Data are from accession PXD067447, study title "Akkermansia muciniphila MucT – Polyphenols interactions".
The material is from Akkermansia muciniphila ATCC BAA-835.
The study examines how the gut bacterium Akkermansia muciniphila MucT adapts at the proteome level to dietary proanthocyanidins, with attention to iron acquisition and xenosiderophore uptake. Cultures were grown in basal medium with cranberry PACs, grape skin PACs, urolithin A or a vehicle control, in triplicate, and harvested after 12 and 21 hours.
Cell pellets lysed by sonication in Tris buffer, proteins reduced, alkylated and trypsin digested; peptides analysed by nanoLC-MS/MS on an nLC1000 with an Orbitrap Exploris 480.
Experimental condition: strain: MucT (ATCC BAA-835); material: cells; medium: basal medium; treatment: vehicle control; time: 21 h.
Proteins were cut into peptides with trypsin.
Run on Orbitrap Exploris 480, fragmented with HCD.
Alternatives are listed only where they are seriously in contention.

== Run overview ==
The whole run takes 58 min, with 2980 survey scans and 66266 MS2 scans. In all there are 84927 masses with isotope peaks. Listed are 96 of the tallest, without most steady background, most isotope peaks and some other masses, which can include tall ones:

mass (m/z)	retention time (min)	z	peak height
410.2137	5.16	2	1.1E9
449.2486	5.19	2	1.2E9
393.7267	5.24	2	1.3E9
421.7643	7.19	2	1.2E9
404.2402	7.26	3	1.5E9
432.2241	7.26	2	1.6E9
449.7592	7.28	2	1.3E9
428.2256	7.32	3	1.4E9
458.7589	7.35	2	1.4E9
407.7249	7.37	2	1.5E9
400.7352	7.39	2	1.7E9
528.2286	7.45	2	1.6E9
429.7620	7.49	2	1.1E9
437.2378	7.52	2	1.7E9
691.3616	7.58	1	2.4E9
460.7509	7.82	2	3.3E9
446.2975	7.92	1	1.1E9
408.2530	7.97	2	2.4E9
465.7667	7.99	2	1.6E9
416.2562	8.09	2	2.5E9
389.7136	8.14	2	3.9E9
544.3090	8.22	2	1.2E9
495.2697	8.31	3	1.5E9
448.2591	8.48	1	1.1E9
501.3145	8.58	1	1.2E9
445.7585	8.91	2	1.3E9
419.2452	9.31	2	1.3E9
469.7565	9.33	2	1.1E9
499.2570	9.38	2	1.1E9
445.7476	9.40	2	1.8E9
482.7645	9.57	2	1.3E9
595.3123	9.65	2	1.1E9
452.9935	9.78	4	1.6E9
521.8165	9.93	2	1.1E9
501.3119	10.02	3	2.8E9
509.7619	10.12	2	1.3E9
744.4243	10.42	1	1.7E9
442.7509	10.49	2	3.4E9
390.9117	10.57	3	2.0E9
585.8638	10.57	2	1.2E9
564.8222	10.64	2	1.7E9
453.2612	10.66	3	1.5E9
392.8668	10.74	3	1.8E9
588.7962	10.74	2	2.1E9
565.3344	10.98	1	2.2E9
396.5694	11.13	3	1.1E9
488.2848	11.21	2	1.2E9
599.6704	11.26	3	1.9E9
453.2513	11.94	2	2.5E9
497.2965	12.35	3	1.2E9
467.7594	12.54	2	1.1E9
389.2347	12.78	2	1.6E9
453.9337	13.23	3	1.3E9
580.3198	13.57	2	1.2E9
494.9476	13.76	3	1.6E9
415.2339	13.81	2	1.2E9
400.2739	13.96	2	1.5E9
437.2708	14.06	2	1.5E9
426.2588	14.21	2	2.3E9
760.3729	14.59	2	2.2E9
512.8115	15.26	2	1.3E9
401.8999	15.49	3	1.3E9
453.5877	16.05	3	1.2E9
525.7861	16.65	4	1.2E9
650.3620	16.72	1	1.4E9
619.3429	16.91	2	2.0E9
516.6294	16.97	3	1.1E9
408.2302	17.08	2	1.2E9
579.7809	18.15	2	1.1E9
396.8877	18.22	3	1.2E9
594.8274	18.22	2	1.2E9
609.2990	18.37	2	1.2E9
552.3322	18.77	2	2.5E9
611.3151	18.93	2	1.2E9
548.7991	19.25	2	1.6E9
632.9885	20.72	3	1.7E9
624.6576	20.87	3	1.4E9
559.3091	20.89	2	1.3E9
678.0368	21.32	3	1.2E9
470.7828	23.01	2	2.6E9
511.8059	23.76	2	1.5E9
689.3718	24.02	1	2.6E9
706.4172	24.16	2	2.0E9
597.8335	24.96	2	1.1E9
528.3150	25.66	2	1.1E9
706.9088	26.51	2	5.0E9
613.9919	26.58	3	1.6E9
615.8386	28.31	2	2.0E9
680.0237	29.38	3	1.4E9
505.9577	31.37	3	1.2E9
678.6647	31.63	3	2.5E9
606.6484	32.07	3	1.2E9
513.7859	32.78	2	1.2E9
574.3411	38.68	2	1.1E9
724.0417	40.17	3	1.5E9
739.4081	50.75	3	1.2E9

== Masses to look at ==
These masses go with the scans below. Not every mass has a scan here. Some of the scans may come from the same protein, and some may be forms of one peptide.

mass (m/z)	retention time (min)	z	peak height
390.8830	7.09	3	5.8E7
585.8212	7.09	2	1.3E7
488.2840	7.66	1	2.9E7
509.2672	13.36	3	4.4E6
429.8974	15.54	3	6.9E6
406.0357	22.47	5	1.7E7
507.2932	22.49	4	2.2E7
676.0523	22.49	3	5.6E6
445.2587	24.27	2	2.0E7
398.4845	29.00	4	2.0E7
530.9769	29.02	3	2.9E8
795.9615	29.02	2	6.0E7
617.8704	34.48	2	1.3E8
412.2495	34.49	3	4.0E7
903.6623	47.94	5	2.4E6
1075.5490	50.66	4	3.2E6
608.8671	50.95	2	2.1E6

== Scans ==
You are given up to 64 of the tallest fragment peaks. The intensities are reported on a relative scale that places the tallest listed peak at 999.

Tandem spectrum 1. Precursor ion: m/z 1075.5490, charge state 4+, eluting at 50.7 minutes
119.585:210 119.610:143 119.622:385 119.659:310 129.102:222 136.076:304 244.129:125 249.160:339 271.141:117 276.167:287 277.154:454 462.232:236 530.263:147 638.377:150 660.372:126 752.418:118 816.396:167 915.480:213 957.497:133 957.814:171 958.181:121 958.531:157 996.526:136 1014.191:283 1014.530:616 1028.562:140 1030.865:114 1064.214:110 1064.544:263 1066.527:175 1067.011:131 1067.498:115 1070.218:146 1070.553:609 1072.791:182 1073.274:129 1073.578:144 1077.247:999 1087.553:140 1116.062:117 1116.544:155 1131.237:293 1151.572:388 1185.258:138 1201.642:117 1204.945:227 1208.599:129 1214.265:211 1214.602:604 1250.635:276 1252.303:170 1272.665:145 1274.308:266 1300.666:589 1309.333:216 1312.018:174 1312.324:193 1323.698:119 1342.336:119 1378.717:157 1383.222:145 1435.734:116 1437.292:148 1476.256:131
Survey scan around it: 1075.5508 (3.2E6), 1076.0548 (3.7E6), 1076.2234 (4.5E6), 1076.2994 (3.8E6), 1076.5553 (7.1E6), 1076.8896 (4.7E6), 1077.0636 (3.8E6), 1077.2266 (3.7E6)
Best candidate: LYVGNLSYEATESDLEDVFKGIGEVNSVEIIYNPRTHK - 0.60; alternatively something else - 0.40
Peak assignments:
119.585 210 unassigned
119.610 143 unassigned
119.622 385 unassigned
119.659 310 unassigned
129.102 222 y1-H2O
136.076 304 Imm-Y
244.129 125 unassigned
249.160 339 a2
271.141 117 unassigned
276.167 287 unassigned
277.154 454 b2
462.232 236 unassigned
530.263 147 b5-NH3
638.377 150 y5
660.372 126 b6
752.418 118 y6
816.396 167 unassigned
915.480 213 y7
957.497 133 unassigned
957.814 171 unassigned
958.181 121 unassigned
958.531 157 unassigned
996.526 136 unassigned
1014.191 283 unassigned
1014.530 616 unassigned
1028.562 140 y8
1030.865 114 unassigned
1064.214 110 unassigned
1064.544 263 unassigned
1066.527 175 unassigned
1067.011 131 unassigned
1067.498 115 unassigned
1070.218 146 unassigned
1070.553 609 unassigned
1072.791 182 unassigned
1073.274 129 unassigned
1073.578 144 unassigned
1077.247 999 unassigned
1087.553 140 y29 3+
1116.062 117 unassigned
1116.544 155 unassigned
1131.237 293 unassigned
1151.572 388 unassigned
1185.258 138 unassigned
1201.642 117 unassigned
1204.945 227 unassigned
1208.599 129 unassigned
1214.265 211 unassigned
1214.602 604 unassigned
1250.635 276 unassigned
1252.303 170 unassigned
1272.665 145 unassigned
1274.308 266 unassigned
1300.666 589 unassigned
1309.333 216 unassigned
1312.018 174 unassigned
1312.324 193 unassigned
1323.698 119 unassigned
1342.336 119 unassigned
1378.717 157 unassigned
1383.222 145 unassigned
1435.734 116 unassigned
1437.292 148 unassigned
1476.256 131 unassigned

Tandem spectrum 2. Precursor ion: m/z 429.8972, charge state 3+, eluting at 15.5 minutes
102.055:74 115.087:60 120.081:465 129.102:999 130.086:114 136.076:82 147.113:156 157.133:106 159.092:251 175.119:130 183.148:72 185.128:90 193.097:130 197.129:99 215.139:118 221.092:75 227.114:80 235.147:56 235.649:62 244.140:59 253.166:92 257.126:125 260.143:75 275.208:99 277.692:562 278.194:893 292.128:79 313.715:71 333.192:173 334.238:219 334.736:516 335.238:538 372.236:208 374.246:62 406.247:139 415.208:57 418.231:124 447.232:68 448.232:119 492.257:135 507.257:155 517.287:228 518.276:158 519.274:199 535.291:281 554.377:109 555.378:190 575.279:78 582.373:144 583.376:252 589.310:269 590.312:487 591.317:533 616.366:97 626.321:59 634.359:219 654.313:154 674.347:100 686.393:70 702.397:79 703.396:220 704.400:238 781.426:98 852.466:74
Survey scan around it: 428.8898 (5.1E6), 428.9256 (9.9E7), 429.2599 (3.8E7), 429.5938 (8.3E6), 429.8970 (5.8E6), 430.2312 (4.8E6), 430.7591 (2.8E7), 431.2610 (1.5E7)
Best candidate: SKGYAFVEMKK - 0.99
Peak assignments:
102.055 74 Imm-E
115.087 60 unassigned
120.081 465 Imm-F
129.102 999 y1-H2O
130.086 114 y1-NH3
136.076 82 Imm-Y
147.113 156 y1
157.133 106 unassigned
159.092 251 unassigned
175.119 130 unassigned
183.148 72 unassigned
185.128 90 unassigned
193.097 130 unassigned
197.129 99 unassigned
215.139 118 unassigned
221.092 75 unassigned
227.114 80 unassigned
235.147 56 unassigned
235.649 62 unassigned
244.140 59 unassigned
253.166 92 unassigned
257.126 125 unassigned
260.143 75 unassigned
275.208 99 y2
277.692 562 unassigned
278.194 893 unassigned
292.128 79 unassigned
313.715 71 unassigned
333.192 173 unassigned
334.238 219 unassigned
334.736 516 unassigned
335.238 538 unassigned
372.236 208 unassigned
374.246 62 unassigned
406.247 139 y3
415.208 57 unassigned
418.231 124 unassigned
447.232 68 unassigned
448.232 119 unassigned
492.257 135 unassigned
507.257 155 b5
517.287 228 unassigned
518.276 158 unassigned
519.274 199 unassigned
535.291 281 y4
554.377 109 unassigned
555.378 190 unassigned
575.279 78 unassigned
582.373 144 unassigned
583.376 252 unassigned
589.310 269 unassigned
590.312 487 unassigned
591.317 533 unassigned
616.366 97 unassigned
626.321 59 unassigned
634.359 219 y5
654.313 154 unassigned
674.347 100 unassigned
686.393 70 unassigned
702.397 79 unassigned
703.396 220 unassigned
704.400 238 unassigned
781.426 98 y6
852.466 74 y7
Apparently also in the isolation window: SRKPIIAANWK, 3+, precursor 428.59. Ions: 244.140 b2; 333.192 y2; 372.236 b3; 447.232 y3; 582.373 b5; 589.310 y5; 702.397 y6

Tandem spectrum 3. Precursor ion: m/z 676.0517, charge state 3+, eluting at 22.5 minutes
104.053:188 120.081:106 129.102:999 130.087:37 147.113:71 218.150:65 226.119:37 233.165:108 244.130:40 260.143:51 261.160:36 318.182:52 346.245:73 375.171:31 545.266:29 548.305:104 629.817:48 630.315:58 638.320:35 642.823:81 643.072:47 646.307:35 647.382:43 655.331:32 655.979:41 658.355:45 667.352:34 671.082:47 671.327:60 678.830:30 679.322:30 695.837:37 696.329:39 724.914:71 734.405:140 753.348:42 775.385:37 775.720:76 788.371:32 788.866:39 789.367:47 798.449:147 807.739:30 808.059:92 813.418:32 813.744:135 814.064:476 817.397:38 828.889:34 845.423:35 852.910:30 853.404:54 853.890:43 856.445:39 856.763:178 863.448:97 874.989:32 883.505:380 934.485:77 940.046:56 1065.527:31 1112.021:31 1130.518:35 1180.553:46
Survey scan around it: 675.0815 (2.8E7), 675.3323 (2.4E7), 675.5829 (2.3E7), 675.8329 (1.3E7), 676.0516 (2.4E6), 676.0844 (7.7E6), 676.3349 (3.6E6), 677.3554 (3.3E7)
Best candidate: FLGLFGIRPSKNNKHAAR - 0.90
Peak assignments:
104.053 188 unassigned
120.081 106 Imm-F
129.102 999 unassigned
130.087 37 unassigned
147.113 71 unassigned
218.150 65 unassigned
226.119 37 unassigned
233.165 108 a2
244.130 40 unassigned
260.143 51 unassigned
261.160 36 b2
318.182 52 b3
346.245 73 unassigned
375.171 31 unassigned
545.266 29 unassigned
548.305 104 unassigned
629.817 48 unassigned
630.315 58 unassigned
638.320 35 unassigned
642.823 81 unassigned
643.072 47 unassigned
646.307 35 unassigned
647.382 43 unassigned
655.331 32 unassigned
655.979 41 unassigned
658.355 45 unassigned
667.352 34 unassigned
671.082 47 unassigned
671.327 60 unassigned
678.830 30 unassigned
679.322 30 unassigned
695.837 37 unassigned
696.329 39 unassigned
724.914 71 y13 2+
734.405 140 unassigned
753.348 42 unassigned
775.385 37 unassigned
775.720 76 unassigned
788.371 32 unassigned
788.866 39 unassigned
789.367 47 unassigned
798.449 147 y14 2+
807.739 30 unassigned
808.059 92 unassigned
813.418 32 unassigned
813.744 135 unassigned
814.064 476 unassigned
817.397 38 unassigned
828.889 34 unassigned
845.423 35 unassigned
852.910 30 unassigned
853.404 54 unassigned
853.890 43 unassigned
856.445 39 unassigned
856.763 178 unassigned
863.448 97 unassigned
874.989 32 y16-NH3 2+
883.505 380 y16 2+
934.485 77 unassigned
940.046 56 y17 2+
1065.527 31 unassigned
1112.021 31 unassigned
1130.518 35 unassigned
1180.553 46 unassigned

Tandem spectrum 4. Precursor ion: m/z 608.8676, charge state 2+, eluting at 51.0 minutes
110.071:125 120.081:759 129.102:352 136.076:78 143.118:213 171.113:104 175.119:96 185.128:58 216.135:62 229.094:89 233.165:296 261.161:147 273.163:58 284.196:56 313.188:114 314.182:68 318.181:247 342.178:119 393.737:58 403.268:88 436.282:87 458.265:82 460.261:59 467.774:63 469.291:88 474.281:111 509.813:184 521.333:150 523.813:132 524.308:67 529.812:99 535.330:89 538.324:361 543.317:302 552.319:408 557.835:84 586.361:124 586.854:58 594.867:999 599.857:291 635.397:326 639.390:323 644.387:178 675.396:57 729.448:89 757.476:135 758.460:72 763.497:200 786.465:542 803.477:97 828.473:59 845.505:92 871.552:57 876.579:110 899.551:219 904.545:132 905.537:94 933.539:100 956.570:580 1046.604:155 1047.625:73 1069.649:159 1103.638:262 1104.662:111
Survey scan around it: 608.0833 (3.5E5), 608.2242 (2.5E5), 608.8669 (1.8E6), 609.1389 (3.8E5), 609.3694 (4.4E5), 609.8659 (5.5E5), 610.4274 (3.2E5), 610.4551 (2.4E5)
Compared with scan 3, this peptide measures about 809.41 Da lighter. The peaks in common include scan 3's b2 and b3. Shifted by that mass, divided by the ion's charge: that scan's y14 2+ to 393.737 (y7 2+ here), y17 2+ to 535.330 (y10 2+ here).
Best candidate: FLGLFGIRPS[Dehydrated]K - 0.80; alternatively something else - 0.20
Peak assignments:
110.071 125 unassigned
120.081 759 Imm-F
129.102 352 y1-H2O
136.076 78 unassigned
143.118 213 unassigned
171.113 104 unassigned
175.119 96 unassigned
185.128 58 unassigned
216.135 62 y2
229.094 89 unassigned
233.165 296 a2
261.161 147 b2
273.163 58 unassigned
284.196 56 LGL internal
313.188 114 y3
314.182 68 unassigned
318.181 247 b3
342.178 119 unassigned
393.737 58 y7 2+
403.268 88 unassigned
436.282 87 unassigned
458.265 82 unassigned
460.261 59 unassigned
467.774 63 unassigned
469.291 88 y4
474.281 111 FGIR internal
509.813 184 unassigned
521.333 150 unassigned
523.813 132 unassigned
524.308 67 unassigned
529.812 99 unassigned
535.330 89 y10 2+
538.324 361 unassigned
543.317 302 unassigned
552.319 408 unassigned
557.835 84 unassigned
586.361 124 unassigned
586.854 58 unassigned
594.867 999 unassigned
599.857 291 precursor-H2O 2+
635.397 326 unassigned
639.390 323 y6
644.387 178 unassigned
675.396 57 unassigned
729.448 89 unassigned
757.476 135 unassigned
758.460 72 unassigned
763.497 200 unassigned
786.465 542 y7
803.477 97 unassigned
828.473 59 unassigned
845.505 92 unassigned
871.552 57 unassigned
876.579 110 unassigned
899.551 219 y8
904.545 132 b8
905.537 94 unassigned
933.539 100 unassigned
956.570 580 y9
1046.604 155 unassigned
1047.625 73 unassigned
1069.649 159 y10
1103.638 262 unassigned
1104.662 111 unassigned

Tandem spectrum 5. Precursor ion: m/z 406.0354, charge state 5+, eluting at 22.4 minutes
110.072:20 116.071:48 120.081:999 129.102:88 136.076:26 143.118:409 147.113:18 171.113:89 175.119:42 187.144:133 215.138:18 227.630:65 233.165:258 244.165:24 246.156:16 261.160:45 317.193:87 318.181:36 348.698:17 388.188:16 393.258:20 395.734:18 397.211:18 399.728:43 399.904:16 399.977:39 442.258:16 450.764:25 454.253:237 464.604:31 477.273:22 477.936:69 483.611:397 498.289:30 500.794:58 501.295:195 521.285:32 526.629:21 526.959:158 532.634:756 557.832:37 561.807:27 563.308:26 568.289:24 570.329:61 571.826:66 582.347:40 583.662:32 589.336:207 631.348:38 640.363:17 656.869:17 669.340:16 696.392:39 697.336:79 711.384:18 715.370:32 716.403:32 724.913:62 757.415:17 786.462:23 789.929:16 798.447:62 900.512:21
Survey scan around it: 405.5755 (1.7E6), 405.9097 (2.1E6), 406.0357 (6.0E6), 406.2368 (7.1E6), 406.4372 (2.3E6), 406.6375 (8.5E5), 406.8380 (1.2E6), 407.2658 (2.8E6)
Same neutral mass as scan 3, at another charge and at about the same time. The peaks in common include that scan's b2, b3, y13 2+ and y14 2+.
Best candidate: FLGLFGIRPSKNNKHAAR - 0.99
Peak assignments:
110.072 20 Imm-H
116.071 48 unassigned
120.081 999 Imm-F
129.102 88 unassigned
136.076 26 unassigned
143.118 409 LG-CO internal
147.113 18 unassigned
171.113 89 LG internal
175.119 42 y1
187.144 133 unassigned
215.138 18 unassigned
227.630 65 y4 2+
233.165 258 a2
244.165 24 unassigned
246.156 16 y2
261.160 45 b2
317.193 87 y3
318.181 36 b3
348.698 17 y6 2+
388.188 16 unassigned
393.258 20 unassigned
395.734 18 unassigned
397.211 18 y7-NH3 2+
399.728 43 unassigned
399.904 16 unassigned
399.977 39 unassigned
442.258 16 unassigned
450.764 25 unassigned
454.253 237 y4
464.604 31 y12 3+
477.273 22 unassigned
477.936 69 unassigned
483.611 397 y13 3+
498.289 30 unassigned
500.794 58 unassigned
501.295 195 b9 2+
521.285 32 unassigned
526.629 21 unassigned
526.959 158 unassigned
532.634 756 y14 3+
557.832 37 unassigned
561.807 27 y10 2+
563.308 26 unassigned
568.289 24 unassigned
570.329 61 y15 3+
571.826 66 unassigned
582.347 40 y5
583.662 32 unassigned
589.336 207 y16 3+
631.348 38 y11-NH3 2+
640.363 17 unassigned
656.869 17 unassigned
669.340 16 unassigned
696.392 39 y6
697.336 79 unassigned
711.384 18 unassigned
715.370 32 unassigned
716.403 32 y13-NH3 2+
724.913 62 y13 2+
757.415 17 unassigned
786.462 23 unassigned
789.929 16 y14-NH3 2+
798.447 62 y14 2+
900.512 21 unassigned

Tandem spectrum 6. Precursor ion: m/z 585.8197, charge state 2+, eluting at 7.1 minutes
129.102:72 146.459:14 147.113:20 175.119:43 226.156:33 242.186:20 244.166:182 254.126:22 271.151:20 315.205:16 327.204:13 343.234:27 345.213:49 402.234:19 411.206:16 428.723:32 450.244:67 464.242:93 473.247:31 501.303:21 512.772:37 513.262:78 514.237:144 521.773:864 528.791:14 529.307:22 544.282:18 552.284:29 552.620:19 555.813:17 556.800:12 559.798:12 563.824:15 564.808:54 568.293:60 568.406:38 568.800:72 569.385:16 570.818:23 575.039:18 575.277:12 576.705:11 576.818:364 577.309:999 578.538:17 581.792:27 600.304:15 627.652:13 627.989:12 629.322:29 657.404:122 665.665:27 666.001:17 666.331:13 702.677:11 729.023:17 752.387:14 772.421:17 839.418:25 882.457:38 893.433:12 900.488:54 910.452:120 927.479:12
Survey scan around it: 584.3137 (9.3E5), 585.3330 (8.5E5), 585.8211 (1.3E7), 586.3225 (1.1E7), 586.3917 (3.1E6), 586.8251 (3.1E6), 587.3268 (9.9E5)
Best candidate: NRQDRVSAPK - 0.99
Peak assignments:
129.102 72 y1-H2O
146.459 14 unassigned
147.113 20 y1
175.119 43 unassigned
226.156 33 y2-H2O
242.186 20 unassigned
244.166 182 y2
254.126 22 b2-NH3
271.151 20 b2
315.205 16 y3
327.204 13 unassigned
343.234 27 unassigned
345.213 49 unassigned
402.234 19 y4
411.206 16 unassigned
428.723 32 b7 2+
450.244 67 unassigned
464.242 93 b8 2+
473.247 31 unassigned
501.303 21 y5
512.772 37 b9 2+
513.262 78 unassigned
514.237 144 b4
521.773 864 unassigned
528.791 14 unassigned
529.307 22 unassigned
544.282 18 unassigned
552.284 29 unassigned
552.620 19 unassigned
555.813 17 unassigned
556.800 12 unassigned
559.798 12 unassigned
563.824 15 unassigned
564.808 54 unassigned
568.293 60 unassigned
568.406 38 unassigned
568.800 72 unassigned
569.385 16 unassigned
570.818 23 unassigned
575.039 18 unassigned
575.277 12 unassigned
576.705 11 unassigned
576.818 364 precursor-H2O 2+
577.309 999 precursor-NH3 2+
578.538 17 unassigned
581.792 27 unassigned
600.304 15 unassigned
627.652 13 unassigned
627.989 12 unassigned
629.322 29 unassigned
657.404 122 y6
665.665 27 unassigned
666.001 17 unassigned
666.331 13 unassigned
702.677 11 unassigned
729.023 17 unassigned
752.387 14 b6-NH3
772.421 17 unassigned
839.418 25 b7-NH3
882.457 38 unassigned
893.433 12 unassigned
900.488 54 y8
910.452 120 b8-NH3
927.479 12 b8

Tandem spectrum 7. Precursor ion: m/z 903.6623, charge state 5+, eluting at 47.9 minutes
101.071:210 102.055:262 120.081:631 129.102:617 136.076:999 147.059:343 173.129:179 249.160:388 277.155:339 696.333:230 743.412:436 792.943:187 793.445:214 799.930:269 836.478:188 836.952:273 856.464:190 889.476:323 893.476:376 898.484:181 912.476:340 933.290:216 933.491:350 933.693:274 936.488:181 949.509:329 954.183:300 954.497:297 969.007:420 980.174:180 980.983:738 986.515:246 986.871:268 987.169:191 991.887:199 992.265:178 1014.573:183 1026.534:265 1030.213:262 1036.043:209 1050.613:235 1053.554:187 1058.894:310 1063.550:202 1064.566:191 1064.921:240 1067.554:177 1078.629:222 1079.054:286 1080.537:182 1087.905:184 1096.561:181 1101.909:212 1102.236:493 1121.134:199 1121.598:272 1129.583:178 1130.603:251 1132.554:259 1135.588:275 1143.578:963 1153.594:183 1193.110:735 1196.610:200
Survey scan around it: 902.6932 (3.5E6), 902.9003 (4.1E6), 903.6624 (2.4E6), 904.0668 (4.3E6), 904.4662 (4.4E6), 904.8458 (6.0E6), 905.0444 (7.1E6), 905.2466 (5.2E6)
Best candidate: LYVGNLSYEATESDLEDVFKGIGEVNSVEIIYNPRTHKSK - 0.90
Peak assignments:
101.071 210 unassigned
102.055 262 Imm-E
120.081 631 Imm-F
129.102 617 y1-H2O
136.076 999 Imm-Y
147.059 343 unassigned
173.129 179 unassigned
249.160 388 a2
277.155 339 b2
696.333 230 unassigned
743.412 436 y12 2+
792.943 187 y13 2+
793.445 214 y13 2+ M+1
799.930 269 unassigned
836.478 188 y14 2+
836.952 273 unassigned
856.464 190 unassigned
889.476 323 unassigned
893.476 376 y15 2+
898.484 181 unassigned
912.476 340 unassigned
933.290 216 unassigned
933.491 350 unassigned
933.693 274 unassigned
936.488 181 unassigned
949.509 329 unassigned
954.183 300 unassigned
954.497 297 unassigned
969.007 420 unassigned
980.174 180 unassigned
980.983 738 unassigned
986.515 246 unassigned
986.871 268 unassigned
987.169 191 unassigned
991.887 199 unassigned
992.265 178 unassigned
1014.573 183 unassigned
1026.534 265 unassigned
1030.213 262 unassigned
1036.043 209 y18 2+
1050.613 235 unassigned
1053.554 187 unassigned
1058.894 310 y28 3+
1063.550 202 unassigned
1064.566 191 unassigned
1064.921 240 unassigned
1067.554 177 unassigned
1078.629 222 unassigned
1079.054 286 unassigned
1080.537 182 unassigned
1087.905 184 unassigned
1096.561 181 unassigned
1101.909 212 y29 3+
1102.236 493 y29 3+ M+1
1121.134 199 unassigned
1121.598 272 unassigned
1129.583 178 unassigned
1130.603 251 y9
1132.554 259 unassigned
1135.588 275 y30 3+
1143.578 963 unassigned
1153.594 183 unassigned
1193.110 735 unassigned
1196.610 200 unassigned

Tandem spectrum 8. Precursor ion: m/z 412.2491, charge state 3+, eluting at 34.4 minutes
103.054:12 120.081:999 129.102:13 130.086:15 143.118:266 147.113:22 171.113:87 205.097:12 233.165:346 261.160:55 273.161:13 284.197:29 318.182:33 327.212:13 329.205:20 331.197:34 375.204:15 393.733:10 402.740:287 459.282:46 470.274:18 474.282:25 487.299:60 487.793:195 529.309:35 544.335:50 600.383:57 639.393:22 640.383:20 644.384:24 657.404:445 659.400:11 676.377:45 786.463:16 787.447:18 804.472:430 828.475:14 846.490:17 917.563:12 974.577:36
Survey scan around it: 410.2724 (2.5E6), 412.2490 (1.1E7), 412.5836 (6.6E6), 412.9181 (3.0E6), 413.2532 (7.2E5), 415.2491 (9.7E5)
Against scan 3, the neutral mass is about 791.41 Da lighter. The peaks in common include scan 3's b2 and b3. Shifted by that mass, divided by the ion's charge: scan 3's y13 2+ to 329.205 (y6 2+ here), y14 2+ to 402.740 (y7 2+ here), y16 2+ to 487.793 (y9 2+ here), y17 2+ to 544.335 (y10 2+ here).
Best candidate: FLGLFGIRPSK - 0.99
Peak assignments:
103.054 12 unassigned
120.081 999 Imm-F
129.102 13 y1-H2O
130.086 15 y1-NH3
143.118 266 LG-CO internal
147.113 22 y1
171.113 87 LG internal
205.097 12 FG internal
233.165 346 a2
261.160 55 b2
273.161 13 unassigned
284.197 29 LGL internal
318.182 33 b3
327.212 13 GIR internal
329.205 20 y6 2+
331.197 34 y3
375.204 15 GLFG internal
393.733 10 y7-H2O 2+
402.740 287 y7 2+
459.282 46 y8 2+
470.274 18 y4-NH3
474.282 25 FGIR internal
487.299 60 y4
487.793 195 y9 2+
529.309 35 unassigned
544.335 50 y10 2+
600.383 57 y5
639.393 22 y6-H2O
640.383 20 y6-NH3
644.384 24 unassigned
657.404 445 y6
659.400 11 unassigned
676.377 45 unassigned
786.463 16 y7-H2O
787.447 18 y7-NH3
804.472 430 y7
828.475 14 unassigned
846.490 17 unassigned
917.563 12 y8
974.577 36 y9

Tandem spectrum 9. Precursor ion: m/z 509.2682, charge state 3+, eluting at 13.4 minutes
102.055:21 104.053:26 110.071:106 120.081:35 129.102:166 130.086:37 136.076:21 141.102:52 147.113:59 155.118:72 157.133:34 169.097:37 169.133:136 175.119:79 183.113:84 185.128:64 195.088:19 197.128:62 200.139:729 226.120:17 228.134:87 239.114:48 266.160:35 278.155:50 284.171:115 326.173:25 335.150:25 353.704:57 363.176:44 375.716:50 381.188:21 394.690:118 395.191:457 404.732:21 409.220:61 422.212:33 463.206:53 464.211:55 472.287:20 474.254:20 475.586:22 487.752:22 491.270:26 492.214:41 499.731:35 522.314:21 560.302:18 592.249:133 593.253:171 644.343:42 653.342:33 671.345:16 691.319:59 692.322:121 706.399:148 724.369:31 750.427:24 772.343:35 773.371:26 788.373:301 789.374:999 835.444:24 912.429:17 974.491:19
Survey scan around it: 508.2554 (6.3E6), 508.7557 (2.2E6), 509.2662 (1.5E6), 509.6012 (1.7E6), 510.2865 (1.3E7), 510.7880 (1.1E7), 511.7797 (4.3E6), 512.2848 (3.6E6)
Best candidate: THKSKGYAFVEMK - 0.90
Peak assignments:
102.055 21 Imm-E
104.053 26 Imm-M
110.071 106 Imm-H
120.081 35 Imm-F
129.102 166 y1-H2O
130.086 37 y1-NH3
136.076 21 Imm-Y
141.102 52 unassigned
147.113 59 y1
155.118 72 unassigned
157.133 34 unassigned
169.097 37 unassigned
169.133 136 unassigned
175.119 79 unassigned
183.113 84 unassigned
185.128 64 unassigned
195.088 19 unassigned
197.128 62 unassigned
200.139 729 unassigned
226.120 17 unassigned
228.134 87 unassigned
239.114 48 b2
266.160 35 unassigned
278.155 50 y2
284.171 115 unassigned
326.173 25 unassigned
335.150 25 unassigned
353.704 57 unassigned
363.176 44 unassigned
375.716 50 unassigned
381.188 21 unassigned
394.690 118 unassigned
395.191 457 unassigned
404.732 21 unassigned
409.220 61 unassigned
422.212 33 unassigned
463.206 53 unassigned
464.211 55 y8-NH3 2+
472.287 20 unassigned
474.254 20 unassigned
475.586 22 y12 3+
487.752 22 unassigned
491.270 26 unassigned
492.214 41 unassigned
499.731 35 unassigned
522.314 21 unassigned
560.302 18 b10 2+
592.249 133 unassigned
593.253 171 unassigned
644.343 42 y11 2+
653.342 33 y5
671.345 16 unassigned
691.319 59 unassigned
692.322 121 unassigned
706.399 148 unassigned
724.369 31 y6
750.427 24 unassigned
772.343 35 unassigned
773.371 26 unassigned
788.373 301 unassigned
789.374 999 unassigned
835.444 24 unassigned
912.429 17 unassigned
974.491 19 unassigned
Apparently also in the isolation window: NIPVEQGCR, 2+, precursor 508.26. Ions: 175.119 y1; 228.134 b2; 335.150 y3; 463.206 y4; 592.249 y5; 691.319 y6; 788.373 y7

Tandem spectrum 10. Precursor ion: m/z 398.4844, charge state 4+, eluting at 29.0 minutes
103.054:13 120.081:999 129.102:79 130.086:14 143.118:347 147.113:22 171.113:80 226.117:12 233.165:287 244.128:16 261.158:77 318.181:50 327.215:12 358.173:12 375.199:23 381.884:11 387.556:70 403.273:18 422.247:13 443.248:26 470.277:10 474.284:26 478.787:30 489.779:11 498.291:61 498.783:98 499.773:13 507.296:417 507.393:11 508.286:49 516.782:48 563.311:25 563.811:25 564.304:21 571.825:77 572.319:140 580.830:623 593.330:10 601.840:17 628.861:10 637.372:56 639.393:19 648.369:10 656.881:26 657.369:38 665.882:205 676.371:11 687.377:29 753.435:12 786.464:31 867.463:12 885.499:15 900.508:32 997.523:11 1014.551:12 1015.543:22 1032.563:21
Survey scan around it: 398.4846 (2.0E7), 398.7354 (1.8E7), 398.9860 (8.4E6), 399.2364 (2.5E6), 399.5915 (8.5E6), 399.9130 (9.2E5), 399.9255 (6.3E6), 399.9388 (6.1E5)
Compared with scan 8, the neutral mass is about 356.18 Da heavier. Shared peaks include that scan's b2, b3 and y1. Moved by the same mass, divided by the ion's charge: scan 8's y3 to 687.377 (y6 here), y6 2+ to 507.296 (y9 2+ here), y7 2+ to 580.830 (y10 2+ here), y8 2+ to 637.372 (y11 2+ here).
Best candidate: FLGLFGIRPSKNNK - 0.99
Peak assignments:
103.054 13 unassigned
120.081 999 Imm-F
129.102 79 y1-H2O
130.086 14 y1-NH3
143.118 347 LG-CO internal
147.113 22 y1
171.113 80 LG internal
226.117 12 unassigned
233.165 287 a2
244.128 16 y2-NH3
261.158 77 b2
318.181 50 b3
327.215 12 GIR internal
358.173 12 y3-NH3
375.199 23 y3
381.884 11 unassigned
387.556 70 y10 3+
403.273 18 unassigned
422.247 13 y7 2+
443.248 26 unassigned
470.277 10 unassigned
474.284 26 FGIR internal
478.787 30 y8 2+
489.779 11 unassigned
498.291 61 y9-H2O 2+
498.783 98 y9-NH3 2+
499.773 13 unassigned
507.296 417 y9 2+
507.393 11 unassigned
508.286 49 unassigned
516.782 48 unassigned
563.311 25 unassigned
563.811 25 unassigned
564.304 21 unassigned
571.825 77 y10-H2O 2+
572.319 140 y5-H2O
580.830 623 y10 2+
593.330 10 unassigned
601.840 17 unassigned
628.861 10 y11-NH3 2+
637.372 56 y11 2+
639.393 19 unassigned
648.369 10 unassigned
656.881 26 b12-H2O 2+
657.369 38 b12-NH3 2+
665.882 205 b12 2+
676.371 11 unassigned
687.377 29 y6
753.435 12 unassigned
786.464 31 unassigned
867.463 12 unassigned
885.499 15 unassigned
900.508 32 unassigned
997.523 11 unassigned
1014.551 12 unassigned
1015.543 22 unassigned
1032.563 21 unassigned

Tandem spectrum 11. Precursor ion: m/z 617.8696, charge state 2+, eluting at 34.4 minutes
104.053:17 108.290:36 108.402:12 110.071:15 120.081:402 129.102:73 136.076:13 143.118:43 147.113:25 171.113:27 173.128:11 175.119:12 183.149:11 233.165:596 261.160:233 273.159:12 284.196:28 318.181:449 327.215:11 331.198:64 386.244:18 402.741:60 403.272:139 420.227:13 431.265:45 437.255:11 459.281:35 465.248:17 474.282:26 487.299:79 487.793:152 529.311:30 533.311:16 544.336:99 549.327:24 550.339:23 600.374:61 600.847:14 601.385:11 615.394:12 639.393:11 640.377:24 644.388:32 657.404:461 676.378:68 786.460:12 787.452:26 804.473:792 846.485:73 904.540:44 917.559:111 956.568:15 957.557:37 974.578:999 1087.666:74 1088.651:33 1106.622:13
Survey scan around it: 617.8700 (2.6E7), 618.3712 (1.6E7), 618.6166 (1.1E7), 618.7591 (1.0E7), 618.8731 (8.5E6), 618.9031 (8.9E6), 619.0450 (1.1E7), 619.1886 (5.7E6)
The same neutral mass as scan 8, in a different charge state and at about the same time. Shared peaks include scan 8's y6, y7, y7 2+, y8, y8 2+, y9, y9 2+ and y10 2+.
Best candidate: FLGLFGIRPSK - 0.99
Peak assignments:
104.053 17 unassigned
108.290 36 unassigned
108.402 12 unassigned
110.071 15 unassigned
120.081 402 Imm-F
129.102 73 y1-H2O
136.076 13 unassigned
143.118 43 LG-CO internal
147.113 25 y1
171.113 27 LG internal
173.128 11 unassigned
175.119 12 unassigned
183.149 11 unassigned
233.165 596 a2
261.160 233 b2
273.159 12 unassigned
284.196 28 LGL internal
318.181 449 b3
327.215 11 GIR internal
331.198 64 y3
386.244 18 unassigned
402.741 60 y7 2+
403.272 139 a4
420.227 13 unassigned
431.265 45 b4
437.255 11 unassigned
459.281 35 y8 2+
465.248 17 unassigned
474.282 26 FGIR internal
487.299 79 y4
487.793 152 y9 2+
529.311 30 unassigned
533.311 16 unassigned
544.336 99 y10 2+
549.327 24 unassigned
550.339 23 unassigned
600.374 61 unassigned
600.847 14 unassigned
601.385 11 unassigned
615.394 12 unassigned
639.393 11 y6-H2O
640.377 24 y6-NH3
644.388 32 unassigned
657.404 461 y6
676.378 68 unassigned
786.460 12 y7-H2O
787.452 26 y7-NH3
804.473 792 y7
846.485 73 unassigned
904.540 44 b8
917.559 111 y8
956.568 15 y9-H2O
957.557 37 y9-NH3
974.578 999 y9
1087.666 74 y10
1088.651 33 unassigned
1106.622 13 unassigned

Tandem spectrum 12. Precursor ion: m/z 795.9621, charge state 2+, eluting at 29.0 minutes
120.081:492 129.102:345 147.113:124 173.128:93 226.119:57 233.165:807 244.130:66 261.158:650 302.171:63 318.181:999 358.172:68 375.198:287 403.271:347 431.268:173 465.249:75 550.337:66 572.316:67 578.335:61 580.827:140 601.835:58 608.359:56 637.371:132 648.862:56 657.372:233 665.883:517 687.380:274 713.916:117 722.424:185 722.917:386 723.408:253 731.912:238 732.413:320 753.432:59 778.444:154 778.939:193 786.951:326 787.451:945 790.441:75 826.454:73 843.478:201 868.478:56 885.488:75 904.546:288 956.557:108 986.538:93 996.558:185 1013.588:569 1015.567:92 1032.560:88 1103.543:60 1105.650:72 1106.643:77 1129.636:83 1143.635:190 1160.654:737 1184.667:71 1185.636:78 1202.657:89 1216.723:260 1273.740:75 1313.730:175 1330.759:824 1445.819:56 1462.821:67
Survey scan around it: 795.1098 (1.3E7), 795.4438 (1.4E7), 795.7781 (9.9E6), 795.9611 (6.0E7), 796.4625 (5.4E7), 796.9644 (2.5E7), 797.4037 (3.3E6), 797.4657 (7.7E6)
The same neutral mass as scan 10, in a different charge state and at about the same time. Shared peaks include scan 10's b2, b3, b12 2+, y1, y3, y6, y10 2+ and y11 2+.
Best candidate: FLGLFGIRPSKNNK - 0.99
Peak assignments:
120.081 492 Imm-F
129.102 345 y1-H2O
147.113 124 y1
173.128 93 unassigned
226.119 57 unassigned
233.165 807 a2
244.130 66 y2-NH3
261.158 650 b2
302.171 63 unassigned
318.181 999 b3
358.172 68 y3-NH3
375.198 287 y3
403.271 347 a4
431.268 173 b4
465.249 75 unassigned
550.337 66 a5
572.316 67 y5-H2O
578.335 61 b5
580.827 140 y10 2+
601.835 58 unassigned
608.359 56 unassigned
637.371 132 y11 2+
648.862 56 unassigned
657.372 233 b12-NH3 2+
665.883 517 b12 2+
687.380 274 y6
713.916 117 y13-NH3 2+
722.424 185 y13 2+
722.917 386 b13 2+
723.408 253 unassigned
731.912 238 unassigned
732.413 320 unassigned
753.432 59 unassigned
778.444 154 unassigned
778.939 193 unassigned
786.951 326 precursor-H2O 2+
787.451 945 precursor-NH3 2+
790.441 75 unassigned
826.454 73 y7-NH3
843.478 201 y7
868.478 56 unassigned
885.488 75 unassigned
904.546 288 b8
956.557 108 y8
986.538 93 unassigned
996.558 185 y9-NH3
1013.588 569 y9
1015.567 92 unassigned
1032.560 88 unassigned
1103.543 60 unassigned
1105.650 72 unassigned
1106.643 77 unassigned
1129.636 83 unassigned
1143.635 190 y10-NH3
1160.654 737 y10
1184.667 71 unassigned
1185.636 78 unassigned
1202.657 89 unassigned
1216.723 260 b11
1273.740 75 y11
1313.730 175 b12-NH3
1330.759 824 b12
1445.819 56 unassigned
1462.821 67 unassigned

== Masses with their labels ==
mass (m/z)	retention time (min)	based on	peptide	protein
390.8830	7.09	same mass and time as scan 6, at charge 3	NRQDRVSAPK	RNP-1 like RNA-binding protein (B2UQR4)
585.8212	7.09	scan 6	NRQDRVSAPK	RNP-1 like RNA-binding protein (B2UQR4)
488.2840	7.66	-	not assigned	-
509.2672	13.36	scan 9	THKSKGYAFVEMK	RNP-1 like RNA-binding protein (B2UQR4)
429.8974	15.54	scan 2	SKGYAFVEMKK	RNP-1 like RNA-binding protein (B2UQR4)
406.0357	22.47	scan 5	FLGLFGIRPSKNNKHAAR	RNP-1 like RNA-binding protein (B2UQR4)
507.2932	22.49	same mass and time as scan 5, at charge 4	FLGLFGIRPSKNNKHAAR	RNP-1 like RNA-binding protein (B2UQR4)
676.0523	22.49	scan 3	FLGLFGIRPSKNNKHAAR	RNP-1 like RNA-binding protein (B2UQR4)
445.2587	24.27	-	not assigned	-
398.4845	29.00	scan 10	FLGLFGIRPSKNNK	RNP-1 like RNA-binding protein (B2UQR4)
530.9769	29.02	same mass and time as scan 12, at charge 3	FLGLFGIRPSKNNK	RNP-1 like RNA-binding protein (B2UQR4)
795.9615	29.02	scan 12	FLGLFGIRPSKNNK	RNP-1 like RNA-binding protein (B2UQR4)
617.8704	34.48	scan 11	FLGLFGIRPSK	RNP-1 like RNA-binding protein (B2UQR4)
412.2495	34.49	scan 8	FLGLFGIRPSK	RNP-1 like RNA-binding protein (B2UQR4)
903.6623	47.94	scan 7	LYVGNLSYEATESDLEDVFKGIGEVNSVEIIYNPRTHKSK	RNP-1 like RNA-binding protein (B2UQR4)
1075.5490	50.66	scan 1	LYVGNLSYEATESDLEDVFKGIGEVNSVEIIYNPRTHK (uncertain)	RNP-1 like RNA-binding protein (B2UQR4), if the peptide is right
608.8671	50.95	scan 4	FLGLFGIRPS[Dehydrated]K (uncertain)	RNP-1 like RNA-binding protein (B2UQR4), if the peptide is right

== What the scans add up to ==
- Scans 2, 3, 5, 6, 7, 8, 9, 10, 11 and 12: 7 peptides of RNP-1 like RNA-binding protein (Amuc_0967, B2UQR4). These scans cover residues 53-70, 84-93 and 101-149 of its 221 residues. Scans 1 and 4 may belong here too.